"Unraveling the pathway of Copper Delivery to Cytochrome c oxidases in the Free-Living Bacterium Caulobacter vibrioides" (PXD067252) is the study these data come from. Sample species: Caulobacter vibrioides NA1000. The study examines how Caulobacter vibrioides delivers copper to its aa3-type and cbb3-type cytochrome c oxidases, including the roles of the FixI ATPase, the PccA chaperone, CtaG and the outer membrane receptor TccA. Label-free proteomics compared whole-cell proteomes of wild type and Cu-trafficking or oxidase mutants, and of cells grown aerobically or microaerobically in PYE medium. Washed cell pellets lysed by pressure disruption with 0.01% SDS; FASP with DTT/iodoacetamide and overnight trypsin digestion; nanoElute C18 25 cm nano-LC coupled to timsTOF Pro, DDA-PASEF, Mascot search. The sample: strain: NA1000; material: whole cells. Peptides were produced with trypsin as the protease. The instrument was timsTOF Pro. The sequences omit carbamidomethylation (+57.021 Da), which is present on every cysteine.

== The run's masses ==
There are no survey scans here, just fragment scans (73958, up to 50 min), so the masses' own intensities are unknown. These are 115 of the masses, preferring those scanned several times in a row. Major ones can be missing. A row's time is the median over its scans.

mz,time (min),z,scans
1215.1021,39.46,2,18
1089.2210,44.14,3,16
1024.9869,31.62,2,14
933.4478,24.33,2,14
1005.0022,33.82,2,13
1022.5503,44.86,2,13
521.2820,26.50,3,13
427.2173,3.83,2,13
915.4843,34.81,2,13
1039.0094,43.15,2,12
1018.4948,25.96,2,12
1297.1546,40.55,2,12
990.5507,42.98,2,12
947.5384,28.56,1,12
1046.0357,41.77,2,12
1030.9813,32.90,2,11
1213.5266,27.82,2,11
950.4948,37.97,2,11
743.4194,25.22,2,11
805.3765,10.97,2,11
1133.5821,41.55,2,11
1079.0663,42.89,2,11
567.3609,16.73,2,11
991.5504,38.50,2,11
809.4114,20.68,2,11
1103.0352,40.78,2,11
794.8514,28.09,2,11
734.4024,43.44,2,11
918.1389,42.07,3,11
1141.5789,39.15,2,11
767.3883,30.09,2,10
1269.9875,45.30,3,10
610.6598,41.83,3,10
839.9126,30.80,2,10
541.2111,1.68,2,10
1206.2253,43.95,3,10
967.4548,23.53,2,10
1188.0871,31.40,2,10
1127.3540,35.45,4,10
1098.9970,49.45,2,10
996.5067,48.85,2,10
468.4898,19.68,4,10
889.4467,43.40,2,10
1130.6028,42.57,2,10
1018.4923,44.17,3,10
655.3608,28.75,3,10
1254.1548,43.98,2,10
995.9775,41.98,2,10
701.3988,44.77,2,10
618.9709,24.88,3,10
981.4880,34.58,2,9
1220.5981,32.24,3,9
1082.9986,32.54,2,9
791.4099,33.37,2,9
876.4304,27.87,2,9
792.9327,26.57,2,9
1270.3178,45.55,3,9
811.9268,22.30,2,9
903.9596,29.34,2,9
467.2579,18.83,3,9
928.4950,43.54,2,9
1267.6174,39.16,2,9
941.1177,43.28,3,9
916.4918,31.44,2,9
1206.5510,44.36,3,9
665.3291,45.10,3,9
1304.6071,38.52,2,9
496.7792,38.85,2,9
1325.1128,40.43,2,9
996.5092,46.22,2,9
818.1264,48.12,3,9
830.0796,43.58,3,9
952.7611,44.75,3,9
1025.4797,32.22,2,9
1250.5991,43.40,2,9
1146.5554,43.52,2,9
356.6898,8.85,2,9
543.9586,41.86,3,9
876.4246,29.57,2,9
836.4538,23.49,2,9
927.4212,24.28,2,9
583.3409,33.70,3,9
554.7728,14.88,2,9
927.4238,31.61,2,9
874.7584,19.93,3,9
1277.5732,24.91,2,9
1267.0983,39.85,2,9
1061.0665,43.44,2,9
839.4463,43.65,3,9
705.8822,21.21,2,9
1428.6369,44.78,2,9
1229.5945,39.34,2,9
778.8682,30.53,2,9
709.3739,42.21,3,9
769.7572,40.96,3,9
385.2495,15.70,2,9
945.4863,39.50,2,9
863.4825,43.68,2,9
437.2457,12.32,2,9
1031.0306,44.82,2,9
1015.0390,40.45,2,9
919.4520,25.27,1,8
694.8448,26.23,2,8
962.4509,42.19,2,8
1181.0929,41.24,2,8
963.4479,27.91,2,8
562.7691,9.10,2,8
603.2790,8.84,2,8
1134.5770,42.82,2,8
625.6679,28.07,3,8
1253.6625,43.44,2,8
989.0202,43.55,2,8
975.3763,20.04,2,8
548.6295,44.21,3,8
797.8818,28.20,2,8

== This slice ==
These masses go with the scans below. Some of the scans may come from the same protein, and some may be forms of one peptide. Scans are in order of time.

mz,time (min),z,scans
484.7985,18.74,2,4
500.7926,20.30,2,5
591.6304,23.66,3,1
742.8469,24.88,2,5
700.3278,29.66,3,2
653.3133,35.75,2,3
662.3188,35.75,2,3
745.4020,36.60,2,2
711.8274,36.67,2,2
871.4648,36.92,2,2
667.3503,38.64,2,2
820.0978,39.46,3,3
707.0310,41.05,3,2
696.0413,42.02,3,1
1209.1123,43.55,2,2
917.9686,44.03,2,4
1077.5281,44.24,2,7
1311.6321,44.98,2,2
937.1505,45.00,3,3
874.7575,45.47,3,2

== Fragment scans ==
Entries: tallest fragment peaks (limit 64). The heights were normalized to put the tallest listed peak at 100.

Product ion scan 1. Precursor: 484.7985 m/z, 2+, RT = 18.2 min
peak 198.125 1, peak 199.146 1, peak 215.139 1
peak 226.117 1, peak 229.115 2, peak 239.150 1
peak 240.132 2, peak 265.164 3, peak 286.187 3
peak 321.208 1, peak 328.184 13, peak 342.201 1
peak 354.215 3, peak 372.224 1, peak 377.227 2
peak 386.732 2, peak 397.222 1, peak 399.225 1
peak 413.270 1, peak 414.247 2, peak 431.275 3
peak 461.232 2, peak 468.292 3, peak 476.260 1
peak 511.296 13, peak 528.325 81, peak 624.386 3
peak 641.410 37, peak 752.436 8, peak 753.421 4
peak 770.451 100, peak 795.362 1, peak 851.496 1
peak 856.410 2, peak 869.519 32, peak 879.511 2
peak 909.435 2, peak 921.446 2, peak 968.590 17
Leading candidate: VVELPQKR
Confidence: 0.99
Peak identities: 198.125 = int. PQ-CO | 199.146 = b2 | 226.117 = int. PQ | 286.187 = y2-NH3 | 321.208 = y5++ | 328.184 = b3 | 342.201 = int. VEL | 354.215 = int. PQK | 414.247 = y3-NH3 | 431.275 = y3 | 511.296 = y4-NH3 | 528.325 = y4 | 624.386 = y5-NH3 | 641.410 = y5 | 752.436 = y6-H2O | 753.421 = y6-NH3 | 770.451 = y6 | 869.519 = y7 | 968.590 = parent

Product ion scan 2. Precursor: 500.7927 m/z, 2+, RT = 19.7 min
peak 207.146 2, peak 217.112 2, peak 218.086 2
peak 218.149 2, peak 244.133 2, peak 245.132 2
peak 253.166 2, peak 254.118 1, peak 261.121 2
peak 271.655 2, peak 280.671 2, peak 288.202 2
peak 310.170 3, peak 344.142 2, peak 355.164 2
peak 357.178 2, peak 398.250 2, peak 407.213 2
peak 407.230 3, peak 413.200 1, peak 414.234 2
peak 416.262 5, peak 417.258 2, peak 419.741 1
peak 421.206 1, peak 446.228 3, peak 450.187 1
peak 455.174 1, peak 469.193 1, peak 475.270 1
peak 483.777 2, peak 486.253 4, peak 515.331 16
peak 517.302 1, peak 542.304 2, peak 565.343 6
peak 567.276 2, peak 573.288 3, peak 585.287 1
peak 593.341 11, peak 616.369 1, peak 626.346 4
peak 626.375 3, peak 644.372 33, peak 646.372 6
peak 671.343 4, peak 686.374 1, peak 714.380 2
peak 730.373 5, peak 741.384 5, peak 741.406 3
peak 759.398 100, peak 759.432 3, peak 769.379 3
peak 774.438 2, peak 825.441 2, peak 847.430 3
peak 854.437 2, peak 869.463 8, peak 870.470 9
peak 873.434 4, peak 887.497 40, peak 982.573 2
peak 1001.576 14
Leading candidate: LKDEVQIR
Confidence: 0.99
Peak identities: 288.202 = y2 | 357.178 = int. EVQ | 398.250 = y3-H2O | 416.262 = y3 | 486.253 = b4 | 515.331 = y4 | 644.372 = y5 | 741.384 = y6-H2O | 759.398 = y6 | 870.470 = y7-NH3 | 887.497 = y7

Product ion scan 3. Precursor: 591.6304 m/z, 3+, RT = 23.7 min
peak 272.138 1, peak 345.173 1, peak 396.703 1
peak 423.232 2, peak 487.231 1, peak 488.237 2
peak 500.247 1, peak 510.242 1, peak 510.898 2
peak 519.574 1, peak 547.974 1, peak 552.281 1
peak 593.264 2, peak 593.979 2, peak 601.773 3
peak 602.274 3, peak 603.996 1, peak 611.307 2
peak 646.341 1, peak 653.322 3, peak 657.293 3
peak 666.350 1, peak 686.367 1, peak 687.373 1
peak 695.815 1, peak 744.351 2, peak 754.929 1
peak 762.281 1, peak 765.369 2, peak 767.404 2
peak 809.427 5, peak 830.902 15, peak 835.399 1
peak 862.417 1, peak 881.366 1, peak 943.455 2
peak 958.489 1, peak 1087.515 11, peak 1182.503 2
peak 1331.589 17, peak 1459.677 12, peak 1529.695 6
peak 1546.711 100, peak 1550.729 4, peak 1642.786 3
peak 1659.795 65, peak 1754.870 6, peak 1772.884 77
Leading candidate: ILSKEDYDRTETFR
Confidence: 0.99
Peak identities: 345.173 = int. SKE | 396.703 = y6-NH3++ | 423.232 = y3 | 487.231 = y11+++ | 552.281 = y4 | 593.264 = y9-NH3++ | 601.773 = y9++ | 602.274 = y9++ isotope | 611.307 = b10++ | 653.322 = y5 | 657.293 = y10-H2O++ | 686.367 = b6 | 809.427 = y6 | 1087.515 = y8 | 1331.589 = y10 | 1459.677 = y11 | 1529.695 = y12-NH3 | 1546.711 = y12 | 1659.795 = y13 | 1772.884 = parent

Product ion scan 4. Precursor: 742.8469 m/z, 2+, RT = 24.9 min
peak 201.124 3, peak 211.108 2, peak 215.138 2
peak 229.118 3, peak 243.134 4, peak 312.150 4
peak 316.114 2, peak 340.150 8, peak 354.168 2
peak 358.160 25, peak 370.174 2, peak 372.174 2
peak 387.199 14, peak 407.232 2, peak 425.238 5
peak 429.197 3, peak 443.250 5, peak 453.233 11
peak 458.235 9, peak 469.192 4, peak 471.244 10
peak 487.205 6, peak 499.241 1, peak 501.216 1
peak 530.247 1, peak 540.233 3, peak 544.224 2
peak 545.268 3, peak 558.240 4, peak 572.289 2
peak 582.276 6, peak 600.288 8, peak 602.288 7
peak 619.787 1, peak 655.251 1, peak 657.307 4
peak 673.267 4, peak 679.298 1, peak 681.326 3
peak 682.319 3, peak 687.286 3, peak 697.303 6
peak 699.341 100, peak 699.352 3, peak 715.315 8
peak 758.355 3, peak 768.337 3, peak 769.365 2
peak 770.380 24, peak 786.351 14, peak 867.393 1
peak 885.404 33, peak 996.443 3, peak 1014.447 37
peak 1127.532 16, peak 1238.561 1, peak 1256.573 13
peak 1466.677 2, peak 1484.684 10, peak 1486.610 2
Leading candidate: EVEIEDAPGSAPDR
Confidence: 0.99
Peak identities: 201.124 = a2 | 211.108 = b2-H2O | 215.138 = int. EI-CO | 229.118 = b2 | 243.134 = int. EI | 316.114 = int. EDA | 340.150 = b3-H2O | 354.168 = int. EIE-H2O | 358.160 = b3 | 370.174 = y3-NH3 | 372.174 = int. EIE | 387.199 = y3 | 429.197 = int. IEDA | 443.250 = a4 | 453.233 = b4-H2O | 458.235 = y4 | 471.244 = b4 | 487.205 = int. EIED | 545.268 = y5 | 572.289 = a5 | 582.276 = b5-H2O | 600.288 = b5 | 602.288 = y6 | 619.787 = y12-H2O++ | 681.326 = y7-H2O | 682.319 = y7-NH3 | 697.303 = b6-H2O | 699.341 = y7 | 715.315 = b6 | 758.355 = a7 | 768.337 = b7-H2O | 770.380 = y8 | 786.351 = b7 | 867.393 = y9-H2O | 885.404 = y9 | 996.443 = y10-H2O | 1014.447 = y10 | 1127.532 = y11 | 1238.561 = y12-H2O | 1256.573 = y12 | 1484.684 = parent

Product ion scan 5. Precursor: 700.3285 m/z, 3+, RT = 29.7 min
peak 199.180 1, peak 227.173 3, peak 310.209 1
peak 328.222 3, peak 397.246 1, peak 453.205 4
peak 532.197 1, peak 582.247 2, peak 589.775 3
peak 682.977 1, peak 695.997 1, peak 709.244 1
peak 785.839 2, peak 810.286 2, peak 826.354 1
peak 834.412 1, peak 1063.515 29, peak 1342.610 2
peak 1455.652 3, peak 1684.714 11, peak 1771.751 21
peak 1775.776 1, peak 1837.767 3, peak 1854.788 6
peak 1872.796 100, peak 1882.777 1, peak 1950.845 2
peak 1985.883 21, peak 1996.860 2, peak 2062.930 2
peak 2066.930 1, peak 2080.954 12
Leading candidate: ILTSNDNYDPDRIEYDR
Confidence: 0.99
Peak identities: 199.180 = a2 | 227.173 = b2 | 310.209 = b3-H2O | 328.222 = b3 | 397.246 = b4-H2O | 453.205 = y3 | 582.247 = y4 | 589.775 = y9++ | 785.839 = y12++ | 834.412 = y6-NH3 | 1063.515 = y8 | 1455.652 = y11 | 1684.714 = y13 | 1771.751 = y14 | 1854.788 = y15-H2O | 1872.796 = y15 | 1985.883 = y16

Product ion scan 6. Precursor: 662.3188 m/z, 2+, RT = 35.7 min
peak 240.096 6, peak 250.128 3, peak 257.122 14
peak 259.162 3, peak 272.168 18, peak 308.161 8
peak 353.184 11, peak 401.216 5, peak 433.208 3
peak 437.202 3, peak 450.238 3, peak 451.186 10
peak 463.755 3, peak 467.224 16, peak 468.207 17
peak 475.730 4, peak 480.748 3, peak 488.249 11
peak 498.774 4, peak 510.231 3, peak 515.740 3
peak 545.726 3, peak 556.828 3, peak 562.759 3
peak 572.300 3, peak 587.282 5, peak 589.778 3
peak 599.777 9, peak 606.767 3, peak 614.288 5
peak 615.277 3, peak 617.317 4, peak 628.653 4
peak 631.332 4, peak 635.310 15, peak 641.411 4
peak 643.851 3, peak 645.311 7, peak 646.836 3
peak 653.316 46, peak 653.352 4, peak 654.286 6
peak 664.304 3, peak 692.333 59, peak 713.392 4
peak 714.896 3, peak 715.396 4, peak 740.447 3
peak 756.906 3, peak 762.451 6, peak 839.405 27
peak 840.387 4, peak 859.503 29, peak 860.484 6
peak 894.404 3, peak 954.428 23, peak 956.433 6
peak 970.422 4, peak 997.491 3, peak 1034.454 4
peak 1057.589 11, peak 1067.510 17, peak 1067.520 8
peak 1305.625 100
Leading candidate: QQIDFGFSEPR
Confidence: 0.99
Peak identities: 240.096 = b2-NH3 | 257.122 = b2 | 272.168 = y2 | 353.184 = b3-NH3 | 401.216 = y3 | 433.208 = int. IDFG | 467.224 = b4-H2O | 468.207 = b4-NH3 | 488.249 = y4 | 589.778 = y10-NH3++ | 614.288 = b5-H2O | 615.277 = b5-NH3 | 635.310 = y5 | 653.316 = parent-H2O++ | 692.333 = y6 | 839.405 = y7 | 954.428 = y8 | 1034.454 = b9-H2O | 1067.520 = y9

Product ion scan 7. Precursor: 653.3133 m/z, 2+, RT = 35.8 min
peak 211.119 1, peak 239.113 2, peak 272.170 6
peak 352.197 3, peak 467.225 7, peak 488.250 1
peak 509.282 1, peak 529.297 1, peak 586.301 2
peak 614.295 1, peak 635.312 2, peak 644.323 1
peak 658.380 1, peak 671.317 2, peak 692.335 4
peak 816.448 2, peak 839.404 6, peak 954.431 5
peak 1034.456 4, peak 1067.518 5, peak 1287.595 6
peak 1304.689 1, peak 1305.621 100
Leading candidate: no confident match

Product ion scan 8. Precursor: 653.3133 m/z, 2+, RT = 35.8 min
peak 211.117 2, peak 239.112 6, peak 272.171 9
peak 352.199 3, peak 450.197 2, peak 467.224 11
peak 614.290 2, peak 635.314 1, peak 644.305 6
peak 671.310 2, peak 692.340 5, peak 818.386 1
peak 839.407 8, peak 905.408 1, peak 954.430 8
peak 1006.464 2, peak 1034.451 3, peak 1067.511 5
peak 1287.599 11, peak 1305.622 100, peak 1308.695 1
Leading candidate: no peptide assigned

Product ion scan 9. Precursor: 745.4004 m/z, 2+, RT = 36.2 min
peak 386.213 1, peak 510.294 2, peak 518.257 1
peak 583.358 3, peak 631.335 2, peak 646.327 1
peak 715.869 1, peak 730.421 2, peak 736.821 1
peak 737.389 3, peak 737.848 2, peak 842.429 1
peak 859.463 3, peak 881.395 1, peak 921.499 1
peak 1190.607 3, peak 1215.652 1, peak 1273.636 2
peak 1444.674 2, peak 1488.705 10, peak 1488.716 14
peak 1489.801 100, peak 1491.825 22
Leading candidate: RVDLVFEINEGAK
Confidence: 0.90
Peak identities: 518.257 = y5 | 583.358 = b5 | 631.335 = y6 | 730.421 = b6 | 842.429 = b7-NH3 | 859.463 = b7 | 1215.652 = b10 | 1489.801 = parent

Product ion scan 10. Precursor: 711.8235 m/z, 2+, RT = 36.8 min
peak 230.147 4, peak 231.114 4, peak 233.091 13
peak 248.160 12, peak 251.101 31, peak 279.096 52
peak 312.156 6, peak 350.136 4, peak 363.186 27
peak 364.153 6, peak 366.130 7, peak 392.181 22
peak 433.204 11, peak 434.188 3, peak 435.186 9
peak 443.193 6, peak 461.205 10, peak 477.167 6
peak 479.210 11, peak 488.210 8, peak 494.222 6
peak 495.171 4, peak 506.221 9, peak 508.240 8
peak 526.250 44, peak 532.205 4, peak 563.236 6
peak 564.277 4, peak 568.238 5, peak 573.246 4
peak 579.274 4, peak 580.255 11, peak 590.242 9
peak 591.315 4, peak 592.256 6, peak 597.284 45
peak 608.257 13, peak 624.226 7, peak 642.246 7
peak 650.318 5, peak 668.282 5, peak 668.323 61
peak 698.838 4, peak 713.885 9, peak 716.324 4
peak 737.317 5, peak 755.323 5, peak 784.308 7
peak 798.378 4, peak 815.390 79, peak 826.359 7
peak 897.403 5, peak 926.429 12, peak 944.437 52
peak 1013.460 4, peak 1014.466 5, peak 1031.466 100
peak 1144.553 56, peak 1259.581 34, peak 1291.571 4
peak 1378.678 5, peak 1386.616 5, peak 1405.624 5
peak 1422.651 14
Leading candidate: YDLSEFAAYDTK
Confidence: 0.99
Peak identities: 230.147 = y2-H2O | 248.160 = y2 | 251.101 = a2 | 279.096 = b2 | 350.136 = int. AYD | 363.186 = y3 | 392.181 = b3 | 435.186 = int. SEFA | 461.205 = b4-H2O | 479.210 = b4 | 508.240 = y4-H2O | 526.250 = y4 | 579.274 = y5-H2O | 580.255 = y5-NH3 | 590.242 = b5-H2O | 597.284 = y5 | 608.257 = b5 | 650.318 = y6-H2O | 668.323 = y6 | 737.317 = b6-H2O | 755.323 = b6 | 815.390 = y7 | 826.359 = b7 | 897.403 = b8 | 926.429 = y8-H2O | 944.437 = y8 | 1013.460 = y9-H2O | 1031.466 = y9 | 1144.553 = y10 | 1259.581 = y11

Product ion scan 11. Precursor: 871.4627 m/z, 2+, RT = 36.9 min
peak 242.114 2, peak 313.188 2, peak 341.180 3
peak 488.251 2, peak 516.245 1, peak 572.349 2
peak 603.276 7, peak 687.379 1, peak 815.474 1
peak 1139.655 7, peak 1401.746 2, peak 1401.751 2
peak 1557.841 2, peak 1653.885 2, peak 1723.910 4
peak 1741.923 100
Leading candidate: SPGVFDPNIKDNLGLR
Confidence: 0.99
Peak identities: 242.114 = b3 | 313.188 = a4 | 341.180 = b4 | 488.251 = b5 | 516.245 = int. PGVFD | 572.349 = y5 | 603.276 = b6 | 687.379 = y6 | 815.474 = y7 | 1139.655 = y10 | 1401.746 = y12 | 1557.841 = y14 | 1741.923 = parent

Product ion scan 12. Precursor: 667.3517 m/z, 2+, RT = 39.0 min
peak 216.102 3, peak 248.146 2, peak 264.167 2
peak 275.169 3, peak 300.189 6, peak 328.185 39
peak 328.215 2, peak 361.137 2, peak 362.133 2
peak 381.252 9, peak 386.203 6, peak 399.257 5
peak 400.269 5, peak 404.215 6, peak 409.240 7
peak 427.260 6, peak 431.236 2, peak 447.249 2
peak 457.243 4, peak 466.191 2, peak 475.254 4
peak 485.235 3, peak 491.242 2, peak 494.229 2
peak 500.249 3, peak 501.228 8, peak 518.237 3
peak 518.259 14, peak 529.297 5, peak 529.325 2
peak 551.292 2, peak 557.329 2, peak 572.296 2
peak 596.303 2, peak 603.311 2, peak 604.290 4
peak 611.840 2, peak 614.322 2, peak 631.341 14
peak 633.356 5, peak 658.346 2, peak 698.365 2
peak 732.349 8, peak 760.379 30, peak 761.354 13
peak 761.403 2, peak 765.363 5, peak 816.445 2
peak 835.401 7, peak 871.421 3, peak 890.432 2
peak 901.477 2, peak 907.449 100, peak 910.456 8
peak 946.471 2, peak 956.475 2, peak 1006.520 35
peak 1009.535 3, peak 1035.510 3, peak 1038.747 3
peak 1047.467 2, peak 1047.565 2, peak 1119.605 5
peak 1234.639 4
Relative to scan 9, the neutral mass is about 156.10 Da lighter. The peaks in common include scan 9's y5 and y6. Shifted by that mass: that scan's b5 to 427.260 (b4 here).
Leading candidate: VDLVFEINEGAK
Confidence: 0.99
Peak identities: 275.169 = y3 | 300.189 = a3 | 328.185 = b3 | 386.203 = y4-H2O | 404.215 = y4 | 409.240 = b4-H2O | 427.260 = b4 | 475.254 = int. DLVF | 500.249 = y5-H2O | 501.228 = y5-NH3 | 518.259 = y5 | 551.292 = y10-H2O++ | 614.322 = y6-NH3 | 631.341 = y6 | 658.346 = parent-H2O++ | 760.379 = y7 | 816.445 = b7 | 890.432 = y8-NH3 | 907.449 = y8 | 1006.520 = y9 | 1119.605 = y10 | 1234.639 = y11

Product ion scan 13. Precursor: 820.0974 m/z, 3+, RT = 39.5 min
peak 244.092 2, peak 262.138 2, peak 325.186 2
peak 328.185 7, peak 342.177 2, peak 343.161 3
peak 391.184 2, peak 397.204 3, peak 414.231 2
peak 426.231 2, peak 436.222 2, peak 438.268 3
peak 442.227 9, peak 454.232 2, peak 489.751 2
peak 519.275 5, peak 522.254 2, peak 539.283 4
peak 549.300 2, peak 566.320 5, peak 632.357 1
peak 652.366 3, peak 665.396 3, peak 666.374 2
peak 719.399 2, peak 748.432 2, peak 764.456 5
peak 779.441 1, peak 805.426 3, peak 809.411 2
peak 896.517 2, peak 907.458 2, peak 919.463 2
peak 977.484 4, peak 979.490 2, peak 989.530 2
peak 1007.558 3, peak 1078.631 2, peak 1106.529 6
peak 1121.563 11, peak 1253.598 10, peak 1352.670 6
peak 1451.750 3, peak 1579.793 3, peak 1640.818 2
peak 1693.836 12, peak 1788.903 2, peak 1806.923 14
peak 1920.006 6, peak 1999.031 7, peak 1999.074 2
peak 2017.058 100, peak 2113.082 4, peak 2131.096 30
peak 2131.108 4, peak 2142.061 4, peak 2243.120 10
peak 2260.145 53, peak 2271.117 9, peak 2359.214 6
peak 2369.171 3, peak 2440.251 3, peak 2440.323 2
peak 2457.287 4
Leading candidate: VVENPIINQVVFEGNSSLKEDK
Confidence: 0.99
Peak identities: 244.092 = int. EN | 262.138 = y2 | 325.186 = int. NPI | 328.185 = b3 | 342.177 = int. NQV | 343.161 = int. VEN | 391.184 = y3 | 414.231 = a4 | 438.268 = int. NPII | 442.227 = b4 | 454.232 = int. ENPI | 519.275 = y4 | 522.254 = b5-NH3 | 539.283 = b5 | 632.357 = y5 | 652.366 = b6 | 665.396 = int. PIINQV | 719.399 = y6 | 748.432 = b7-NH3 | 977.484 = y9 | 989.530 = b9-H2O | 1007.558 = b9 | 1106.529 = y10 | 1121.563 = y20-H2O++ | 1253.598 = y11 | 1352.670 = y12 | 1451.750 = y13 | 1579.793 = y14 | 1693.836 = y15 | 1788.903 = y16-H2O | 1806.923 = y16 | 1920.006 = y17 | 1999.031 = y18-H2O | 2017.058 = y18 | 2113.082 = y19-H2O | 2131.108 = y19 | 2243.120 = y20-NH3 | 2260.145 = y20 | 2359.214 = y21

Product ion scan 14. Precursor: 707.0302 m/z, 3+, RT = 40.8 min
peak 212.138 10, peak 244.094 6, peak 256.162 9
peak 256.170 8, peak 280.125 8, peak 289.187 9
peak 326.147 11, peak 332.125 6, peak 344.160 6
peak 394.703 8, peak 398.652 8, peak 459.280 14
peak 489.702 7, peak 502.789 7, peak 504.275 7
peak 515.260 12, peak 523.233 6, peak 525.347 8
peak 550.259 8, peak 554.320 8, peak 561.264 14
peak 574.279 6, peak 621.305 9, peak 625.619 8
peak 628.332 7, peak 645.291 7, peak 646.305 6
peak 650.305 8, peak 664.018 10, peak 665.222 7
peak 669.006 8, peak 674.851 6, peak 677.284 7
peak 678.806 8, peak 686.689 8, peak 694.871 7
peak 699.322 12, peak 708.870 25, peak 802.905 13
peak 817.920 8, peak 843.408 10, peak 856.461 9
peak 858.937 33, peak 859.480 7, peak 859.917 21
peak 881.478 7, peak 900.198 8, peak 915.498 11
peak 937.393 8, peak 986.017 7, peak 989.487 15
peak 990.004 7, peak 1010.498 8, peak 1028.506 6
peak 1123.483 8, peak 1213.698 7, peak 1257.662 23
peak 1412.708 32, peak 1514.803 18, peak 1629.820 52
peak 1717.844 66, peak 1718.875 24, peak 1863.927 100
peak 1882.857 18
Leading candidate: AALFSDVGTAGLLDDVDRQR
Confidence: 0.90
Peak identities: 256.162 = b3 | 394.703 = y6++ | 459.280 = y3 | 858.937 = y16++ | 1257.662 = y11 | 1514.803 = y14 | 1629.820 = y15 | 1863.927 = y17

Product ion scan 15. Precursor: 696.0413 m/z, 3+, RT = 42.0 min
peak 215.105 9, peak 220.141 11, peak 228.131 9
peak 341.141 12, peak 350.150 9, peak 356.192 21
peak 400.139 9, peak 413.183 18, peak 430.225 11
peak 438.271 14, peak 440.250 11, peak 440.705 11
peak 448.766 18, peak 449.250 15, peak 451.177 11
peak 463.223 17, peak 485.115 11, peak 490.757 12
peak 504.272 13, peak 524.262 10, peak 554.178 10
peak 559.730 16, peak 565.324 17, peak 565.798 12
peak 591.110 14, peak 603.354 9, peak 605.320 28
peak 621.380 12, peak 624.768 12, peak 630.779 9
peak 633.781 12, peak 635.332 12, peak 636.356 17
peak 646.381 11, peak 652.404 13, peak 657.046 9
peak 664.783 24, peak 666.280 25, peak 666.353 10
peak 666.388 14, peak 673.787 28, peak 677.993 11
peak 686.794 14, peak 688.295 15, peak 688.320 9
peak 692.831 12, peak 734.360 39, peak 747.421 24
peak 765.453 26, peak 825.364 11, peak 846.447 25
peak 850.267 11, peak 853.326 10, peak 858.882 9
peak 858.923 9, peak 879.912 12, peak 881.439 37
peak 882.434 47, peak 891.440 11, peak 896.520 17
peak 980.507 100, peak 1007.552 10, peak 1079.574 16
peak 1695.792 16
Compared with scan 13, the neutral mass is about 372.17 Da lighter. Shared peaks include that scan's b9. Shifted by that mass: that scan's y11 to 881.439 (y8 here), y12 to 980.507 (y9 here), y13 to 1079.574 (y10 here).
Leading candidate: VVENPIINQVVFEGNSSLK
Confidence: 0.90
Peak identities: 356.192 = int. INQ | 438.271 = int. NPII | 490.757 = y9++ | 765.453 = b7 | 881.439 = y8 | 980.507 = y9 | 1007.552 = b9 | 1079.574 = y10

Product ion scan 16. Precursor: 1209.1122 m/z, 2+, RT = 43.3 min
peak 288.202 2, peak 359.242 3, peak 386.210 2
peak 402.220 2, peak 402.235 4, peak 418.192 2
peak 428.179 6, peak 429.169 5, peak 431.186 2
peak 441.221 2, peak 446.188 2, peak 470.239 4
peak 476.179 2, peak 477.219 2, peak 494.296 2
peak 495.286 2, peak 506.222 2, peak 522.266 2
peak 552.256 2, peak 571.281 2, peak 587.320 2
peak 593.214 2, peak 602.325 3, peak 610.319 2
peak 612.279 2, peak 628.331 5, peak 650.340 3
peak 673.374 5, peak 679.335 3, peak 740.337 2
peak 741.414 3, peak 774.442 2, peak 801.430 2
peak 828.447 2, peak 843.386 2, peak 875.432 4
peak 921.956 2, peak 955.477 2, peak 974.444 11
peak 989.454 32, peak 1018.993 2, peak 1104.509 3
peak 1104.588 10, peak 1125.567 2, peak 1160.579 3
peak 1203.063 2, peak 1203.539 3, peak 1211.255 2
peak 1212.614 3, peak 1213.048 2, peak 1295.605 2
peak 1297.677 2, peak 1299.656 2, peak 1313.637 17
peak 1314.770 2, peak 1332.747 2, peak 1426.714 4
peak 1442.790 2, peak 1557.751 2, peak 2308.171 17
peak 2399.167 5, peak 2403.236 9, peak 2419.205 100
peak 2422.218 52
Leading candidate: IEQGTVLSYLPIQPGDTVDSQ[+0.9840]R
Confidence: 0.55
Other candidates: IEQGTVLSYLPIQPGDTVDSQR[+0.9840] 0.25
Localization is not certain.
Peak identities, taking the likeliest candidate: 506.222 = y4 | 610.319 = b6-H2O | 628.331 = b6 | 741.414 = b7 | 828.447 = b8 | 1104.588 = b10 | 1313.637 = y12 | 1426.714 = y13 | 1442.790 = b13

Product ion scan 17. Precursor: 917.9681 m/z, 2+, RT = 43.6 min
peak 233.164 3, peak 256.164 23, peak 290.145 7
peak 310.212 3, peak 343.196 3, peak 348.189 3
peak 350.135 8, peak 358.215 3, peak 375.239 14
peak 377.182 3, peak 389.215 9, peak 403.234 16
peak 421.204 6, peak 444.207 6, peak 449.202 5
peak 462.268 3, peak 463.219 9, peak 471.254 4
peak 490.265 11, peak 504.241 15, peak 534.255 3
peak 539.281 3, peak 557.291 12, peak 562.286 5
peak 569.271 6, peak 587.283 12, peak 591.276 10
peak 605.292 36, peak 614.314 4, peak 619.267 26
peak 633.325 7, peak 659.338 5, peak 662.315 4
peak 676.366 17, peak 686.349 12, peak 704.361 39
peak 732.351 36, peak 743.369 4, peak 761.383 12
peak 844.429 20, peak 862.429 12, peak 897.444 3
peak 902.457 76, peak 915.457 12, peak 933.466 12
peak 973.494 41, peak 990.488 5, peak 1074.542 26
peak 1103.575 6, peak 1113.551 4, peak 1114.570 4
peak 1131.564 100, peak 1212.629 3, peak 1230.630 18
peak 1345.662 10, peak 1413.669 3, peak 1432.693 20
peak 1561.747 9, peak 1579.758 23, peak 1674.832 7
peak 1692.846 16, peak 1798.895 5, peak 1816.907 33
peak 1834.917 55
Relative to scan 14, this peptide measures about 284.15 Da lighter. Recurring here: scan 14's b3. Moved by the same mass: that scan's y11 to 973.494 (y9 here), y14 to 1230.630 (y12 here), y15 to 1345.662 (y13 here), y17 to 1579.758 (y15 here).
Leading candidate: AALFSDVGTAGLLDDVDR
Confidence: 0.90
Peak identities: 256.164 = b3 | 290.145 = y2 | 343.196 = int. TAGL | 348.189 = int. LFS | 350.135 = int. FSD | 375.239 = a4 | 389.215 = y3 | 403.234 = b4 | 449.202 = int. FSDV | 462.268 = a5 | 463.219 = int. LFSD | 490.265 = b5 | 504.241 = y4 | 587.283 = b6-H2O | 605.292 = b6 | 619.267 = y5 | 676.366 = a7 | 686.349 = b7-H2O | 704.361 = b7 | 732.351 = y6 | 743.369 = b8-H2O | 761.383 = b8 | 862.429 = b9 | 902.457 = y8 | 915.457 = b10-H2O | 933.466 = b10 | 973.494 = y9 | 990.488 = b11 | 1074.542 = y10 | 1103.575 = b12 | 1113.551 = y11-H2O | 1131.564 = y11 | 1212.629 = y12-H2O | 1230.630 = y12 | 1345.662 = y13 | 1432.693 = y14 | 1561.747 = y15-H2O | 1579.758 = y15 | 1674.832 = y16-H2O | 1692.846 = y16 | 1834.917 = parent

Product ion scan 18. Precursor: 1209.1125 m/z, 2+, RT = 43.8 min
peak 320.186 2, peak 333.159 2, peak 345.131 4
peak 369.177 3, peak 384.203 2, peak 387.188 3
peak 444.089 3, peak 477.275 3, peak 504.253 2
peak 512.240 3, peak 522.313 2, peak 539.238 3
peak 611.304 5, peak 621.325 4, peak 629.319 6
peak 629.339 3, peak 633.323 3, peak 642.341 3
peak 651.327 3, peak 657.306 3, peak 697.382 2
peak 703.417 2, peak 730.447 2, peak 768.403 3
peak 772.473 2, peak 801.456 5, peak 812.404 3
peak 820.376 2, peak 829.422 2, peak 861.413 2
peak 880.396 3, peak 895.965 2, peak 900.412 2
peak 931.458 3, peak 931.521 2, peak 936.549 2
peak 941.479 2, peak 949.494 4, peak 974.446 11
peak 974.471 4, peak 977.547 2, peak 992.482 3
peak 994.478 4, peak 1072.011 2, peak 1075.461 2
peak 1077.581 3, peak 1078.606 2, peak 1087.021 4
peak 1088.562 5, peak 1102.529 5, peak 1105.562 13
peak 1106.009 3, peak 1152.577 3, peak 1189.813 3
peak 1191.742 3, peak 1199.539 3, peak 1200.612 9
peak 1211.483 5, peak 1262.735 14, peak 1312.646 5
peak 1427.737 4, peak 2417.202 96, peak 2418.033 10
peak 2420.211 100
Leading candidate: IEQ[+0.9840]GTVLSYLPIQPGDTVDSQR
Confidence: 0.80
Peak identities: 512.240 = b5-H2O | 611.304 = b6-H2O | 629.319 = b6 | 812.404 = b8-NH3 | 820.376 = y7 | 829.422 = b8 | 974.446 = y9 | 974.471 = b9-H2O | 992.482 = b9 | 1077.581 = a10 | 1088.562 = b10-NH3 | 1102.529 = y10 | 1105.562 = b10 | 1152.577 = y21++ | 1200.612 = parent-NH3++ | 1312.646 = y12 | 2417.202 = parent

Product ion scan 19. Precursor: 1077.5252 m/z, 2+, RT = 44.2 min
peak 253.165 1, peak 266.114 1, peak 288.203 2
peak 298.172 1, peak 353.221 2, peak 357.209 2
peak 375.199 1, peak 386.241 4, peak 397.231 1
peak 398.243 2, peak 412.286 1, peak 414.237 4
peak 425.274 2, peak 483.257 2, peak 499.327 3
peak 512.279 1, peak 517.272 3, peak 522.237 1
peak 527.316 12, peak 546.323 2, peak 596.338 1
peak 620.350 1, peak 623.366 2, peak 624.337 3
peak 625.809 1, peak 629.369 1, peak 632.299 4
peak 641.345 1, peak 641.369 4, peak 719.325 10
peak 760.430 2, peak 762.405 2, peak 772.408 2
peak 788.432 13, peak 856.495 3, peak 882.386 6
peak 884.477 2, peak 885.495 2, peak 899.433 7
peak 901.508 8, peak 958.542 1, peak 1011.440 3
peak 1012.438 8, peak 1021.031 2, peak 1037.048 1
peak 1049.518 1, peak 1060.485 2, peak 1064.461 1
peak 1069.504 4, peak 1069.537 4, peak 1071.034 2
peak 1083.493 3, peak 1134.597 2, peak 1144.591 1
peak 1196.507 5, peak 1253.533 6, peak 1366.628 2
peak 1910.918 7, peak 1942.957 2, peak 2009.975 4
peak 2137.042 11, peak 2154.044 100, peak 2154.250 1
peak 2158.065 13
Leading candidate: SGVLGINFLGNAEYSDNDLR
Confidence: 0.99
Peak identities: 288.203 = y2 | 357.209 = b4 | 386.241 = a5 | 414.237 = b5 | 499.327 = a6 | 517.272 = y4 | 527.316 = b6 | 624.337 = b7-NH3 | 632.299 = y5 | 641.369 = b7 | 719.325 = y6 | 760.430 = a8 | 788.432 = b8 | 882.386 = y7 | 884.477 = b9-NH3 | 899.433 = y16++ | 901.508 = b9 | 958.542 = b10 | 1011.440 = y8 | 1064.461 = y9-H2O | 1196.507 = y10 | 1253.533 = y11 | 1366.628 = y12 | 1910.918 = y17 | 2009.975 = y18 | 2154.044 = parent

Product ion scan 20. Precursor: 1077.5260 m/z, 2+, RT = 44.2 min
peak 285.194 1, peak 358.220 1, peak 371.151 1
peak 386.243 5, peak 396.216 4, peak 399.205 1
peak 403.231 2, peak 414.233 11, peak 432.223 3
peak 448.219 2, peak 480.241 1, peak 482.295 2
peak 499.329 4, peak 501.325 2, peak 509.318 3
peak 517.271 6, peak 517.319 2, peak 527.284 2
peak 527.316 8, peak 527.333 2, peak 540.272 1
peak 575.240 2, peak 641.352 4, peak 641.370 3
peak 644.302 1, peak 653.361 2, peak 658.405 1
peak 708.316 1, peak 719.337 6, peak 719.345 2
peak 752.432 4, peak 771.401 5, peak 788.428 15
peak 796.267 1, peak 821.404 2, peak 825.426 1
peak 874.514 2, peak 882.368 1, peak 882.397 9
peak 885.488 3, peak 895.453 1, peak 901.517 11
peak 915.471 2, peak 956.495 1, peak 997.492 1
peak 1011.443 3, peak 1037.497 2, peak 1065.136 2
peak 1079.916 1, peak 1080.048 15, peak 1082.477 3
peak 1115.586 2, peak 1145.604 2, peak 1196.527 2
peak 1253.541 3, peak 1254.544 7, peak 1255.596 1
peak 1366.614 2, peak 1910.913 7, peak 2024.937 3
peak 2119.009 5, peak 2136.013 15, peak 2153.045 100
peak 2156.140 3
Same precursor as scan 19 and at about the same time. The peaks in common include scan 19's y4, y6, y7, y8, y10, y11, y12 and y17.
Leading candidate: SGVLGINFLGNAEYSDNDLR
Confidence: 0.99
Peak identities: 386.243 = a5 | 403.231 = y3 | 414.233 = b5 | 432.223 = int. GINF | 509.318 = b6-H2O | 517.271 = y4 | 527.316 = b6 | 641.370 = b7 | 719.337 = y6 | 771.401 = b8-NH3 | 788.428 = b8 | 882.397 = y7 | 901.517 = b9 | 1011.443 = y8 | 1082.477 = y9 | 1196.527 = y10 | 1253.541 = y11 | 1366.614 = y12 | 1910.913 = y17

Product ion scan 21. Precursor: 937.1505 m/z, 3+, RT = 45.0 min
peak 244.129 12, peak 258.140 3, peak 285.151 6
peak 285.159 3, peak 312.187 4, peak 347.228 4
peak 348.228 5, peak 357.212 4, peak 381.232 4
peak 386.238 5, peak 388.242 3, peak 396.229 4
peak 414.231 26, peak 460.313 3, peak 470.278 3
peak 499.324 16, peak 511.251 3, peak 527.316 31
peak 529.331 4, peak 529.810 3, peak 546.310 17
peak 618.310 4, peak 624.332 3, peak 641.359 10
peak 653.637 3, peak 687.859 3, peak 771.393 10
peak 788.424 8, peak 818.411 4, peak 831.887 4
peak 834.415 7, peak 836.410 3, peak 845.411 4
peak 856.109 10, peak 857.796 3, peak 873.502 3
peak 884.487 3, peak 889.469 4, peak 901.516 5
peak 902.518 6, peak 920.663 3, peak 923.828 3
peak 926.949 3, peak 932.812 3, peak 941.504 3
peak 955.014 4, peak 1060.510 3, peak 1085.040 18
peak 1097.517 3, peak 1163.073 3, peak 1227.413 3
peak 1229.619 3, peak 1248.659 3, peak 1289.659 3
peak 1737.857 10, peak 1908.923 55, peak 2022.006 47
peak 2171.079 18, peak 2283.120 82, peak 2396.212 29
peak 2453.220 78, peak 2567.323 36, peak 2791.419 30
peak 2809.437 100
Relative to scan 20, this peptide measures about 655.39 Da heavier. The peaks in common include scan 20's b5, b6, b7, b8 and b9. Shifted by that mass: scan 20's y9 to 1737.857 (y15 here), y11 to 1908.923 (y17 here), y12 to 2022.006 (y18 here).
Leading candidate: SGVLGINFLGNAEYSDNDLRDVIVTK
Confidence: 0.90
Peak identities: 244.129 = b3 | 347.228 = y3 | 357.212 = b4 | 386.238 = a5 | 414.231 = b5 | 460.313 = y4 | 499.324 = a6 | 527.316 = b6 | 529.810 = y9++ | 624.332 = b7-NH3 | 641.359 = b7 | 687.859 = y12++ | 771.393 = b8-NH3 | 788.424 = b8 | 856.109 = y23+++ | 884.487 = b9-NH3 | 901.516 = b9 | 902.518 = b9 isotope | 941.504 = b10-NH3 | 1085.040 = y19++ | 1737.857 = y15 | 1908.923 = y17 | 2022.006 = y18 | 2283.120 = y20 | 2396.212 = y21 | 2453.220 = y22 | 2809.437 = parent

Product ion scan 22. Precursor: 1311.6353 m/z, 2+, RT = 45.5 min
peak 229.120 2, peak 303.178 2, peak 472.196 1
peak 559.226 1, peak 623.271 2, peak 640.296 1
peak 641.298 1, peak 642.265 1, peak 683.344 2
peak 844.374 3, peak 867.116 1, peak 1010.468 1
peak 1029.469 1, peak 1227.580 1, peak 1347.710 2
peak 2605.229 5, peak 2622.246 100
Leading candidate: QDEVSVADSLCASGSVSQILCLQR
Confidence: 0.60
Peak identities: 303.178 = y2 | 472.196 = b4 | 559.226 = b5 | 640.296 = b6-H2O | 844.374 = b8 | 1347.710 = y12 | 2622.246 = parent

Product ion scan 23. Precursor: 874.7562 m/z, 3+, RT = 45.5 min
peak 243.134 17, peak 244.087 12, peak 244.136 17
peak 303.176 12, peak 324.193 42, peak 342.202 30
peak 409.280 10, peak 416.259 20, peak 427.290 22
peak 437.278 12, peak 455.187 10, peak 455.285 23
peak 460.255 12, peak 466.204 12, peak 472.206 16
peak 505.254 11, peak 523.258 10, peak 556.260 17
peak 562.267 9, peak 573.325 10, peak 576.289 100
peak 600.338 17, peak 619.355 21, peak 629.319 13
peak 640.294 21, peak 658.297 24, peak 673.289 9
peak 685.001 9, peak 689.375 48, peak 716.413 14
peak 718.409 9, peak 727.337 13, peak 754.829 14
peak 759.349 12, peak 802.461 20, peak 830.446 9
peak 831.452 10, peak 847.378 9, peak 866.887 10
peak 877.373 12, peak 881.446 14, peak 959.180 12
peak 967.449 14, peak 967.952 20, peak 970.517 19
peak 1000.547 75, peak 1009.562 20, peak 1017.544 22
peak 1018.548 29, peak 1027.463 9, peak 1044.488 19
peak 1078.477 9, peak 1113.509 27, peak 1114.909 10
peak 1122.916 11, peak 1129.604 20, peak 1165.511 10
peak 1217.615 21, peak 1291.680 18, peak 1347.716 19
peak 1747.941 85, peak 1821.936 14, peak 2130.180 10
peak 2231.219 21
Leading candidate: QDEVSVADSLCASGSVSQILCLQR
Confidence: 0.90
Peak identities: 303.176 = y2 | 416.259 = y3 | 472.206 = b4 | 576.289 = y4 | 640.294 = b6-H2O | 658.297 = b6 | 689.375 = y5 | 802.461 = y6 | 881.446 = y16-NH3++ | 1017.544 = y8 | 1027.463 = b10-NH3 | 1044.488 = b10 | 1347.716 = y12

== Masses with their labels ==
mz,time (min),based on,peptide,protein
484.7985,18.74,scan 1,VVELPQKR,bamA
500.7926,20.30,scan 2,LKDEVQIR,bamA
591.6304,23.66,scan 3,ILSKEDYDRTETFR,bamA
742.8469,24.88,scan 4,EVEIEDAPGSAPDR,bamA
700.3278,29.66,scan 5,ILTSNDNYDPDRIEYDR,bamA
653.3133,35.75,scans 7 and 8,unassigned,-
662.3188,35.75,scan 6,QQIDFGFSEPR,bamA
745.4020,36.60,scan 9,RVDLVFEINEGAK,bamA
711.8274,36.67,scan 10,YDLSEFAAYDTK,bamA
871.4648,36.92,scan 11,SPGVFDPNIKDNLGLR,bamA
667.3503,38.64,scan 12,VDLVFEINEGAK,bamA
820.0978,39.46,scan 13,VVENPIINQVVFEGNSSLKEDK,bamA
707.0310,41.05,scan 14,AALFSDVGTAGLLDDVDRQR,bamA
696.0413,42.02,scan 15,VVENPIINQVVFEGNSSLK,bamA
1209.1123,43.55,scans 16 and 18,IEQ[+0.9840]GTVLSYLPIQPGDTVDSQR (uncertain),"bamA, if the peptide is right"
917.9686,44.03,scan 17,AALFSDVGTAGLLDDVDR,bamA
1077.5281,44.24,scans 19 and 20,SGVLGINFLGNAEYSDNDLR,bamA
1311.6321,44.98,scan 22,QDEVSVADSLCASGSVSQILCLQR (uncertain),"bamA, if the peptide is right"
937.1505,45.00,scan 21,SGVLGINFLGNAEYSDNDLRDVIVTK,bamA
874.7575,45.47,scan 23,QDEVSVADSLCASGSVSQILCLQR,bamA

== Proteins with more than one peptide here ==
- Scans 1, 2, 3, 4, 5, 6, 9, 10, 11, 12, 13, 14, 15, 16, 17, 19, 20, 21 and 23: 18 peptides of Outer membrane protein assembly factor BamA (bamA, A0A0H3C9L0). These scans cover residues 55-76, 106-135, 170-215, 222-238, 413-426, 482-492, 509-520, 546-569, 708-743 and 766-779 of its 787 residues. Scans 18 and 22 may belong here too.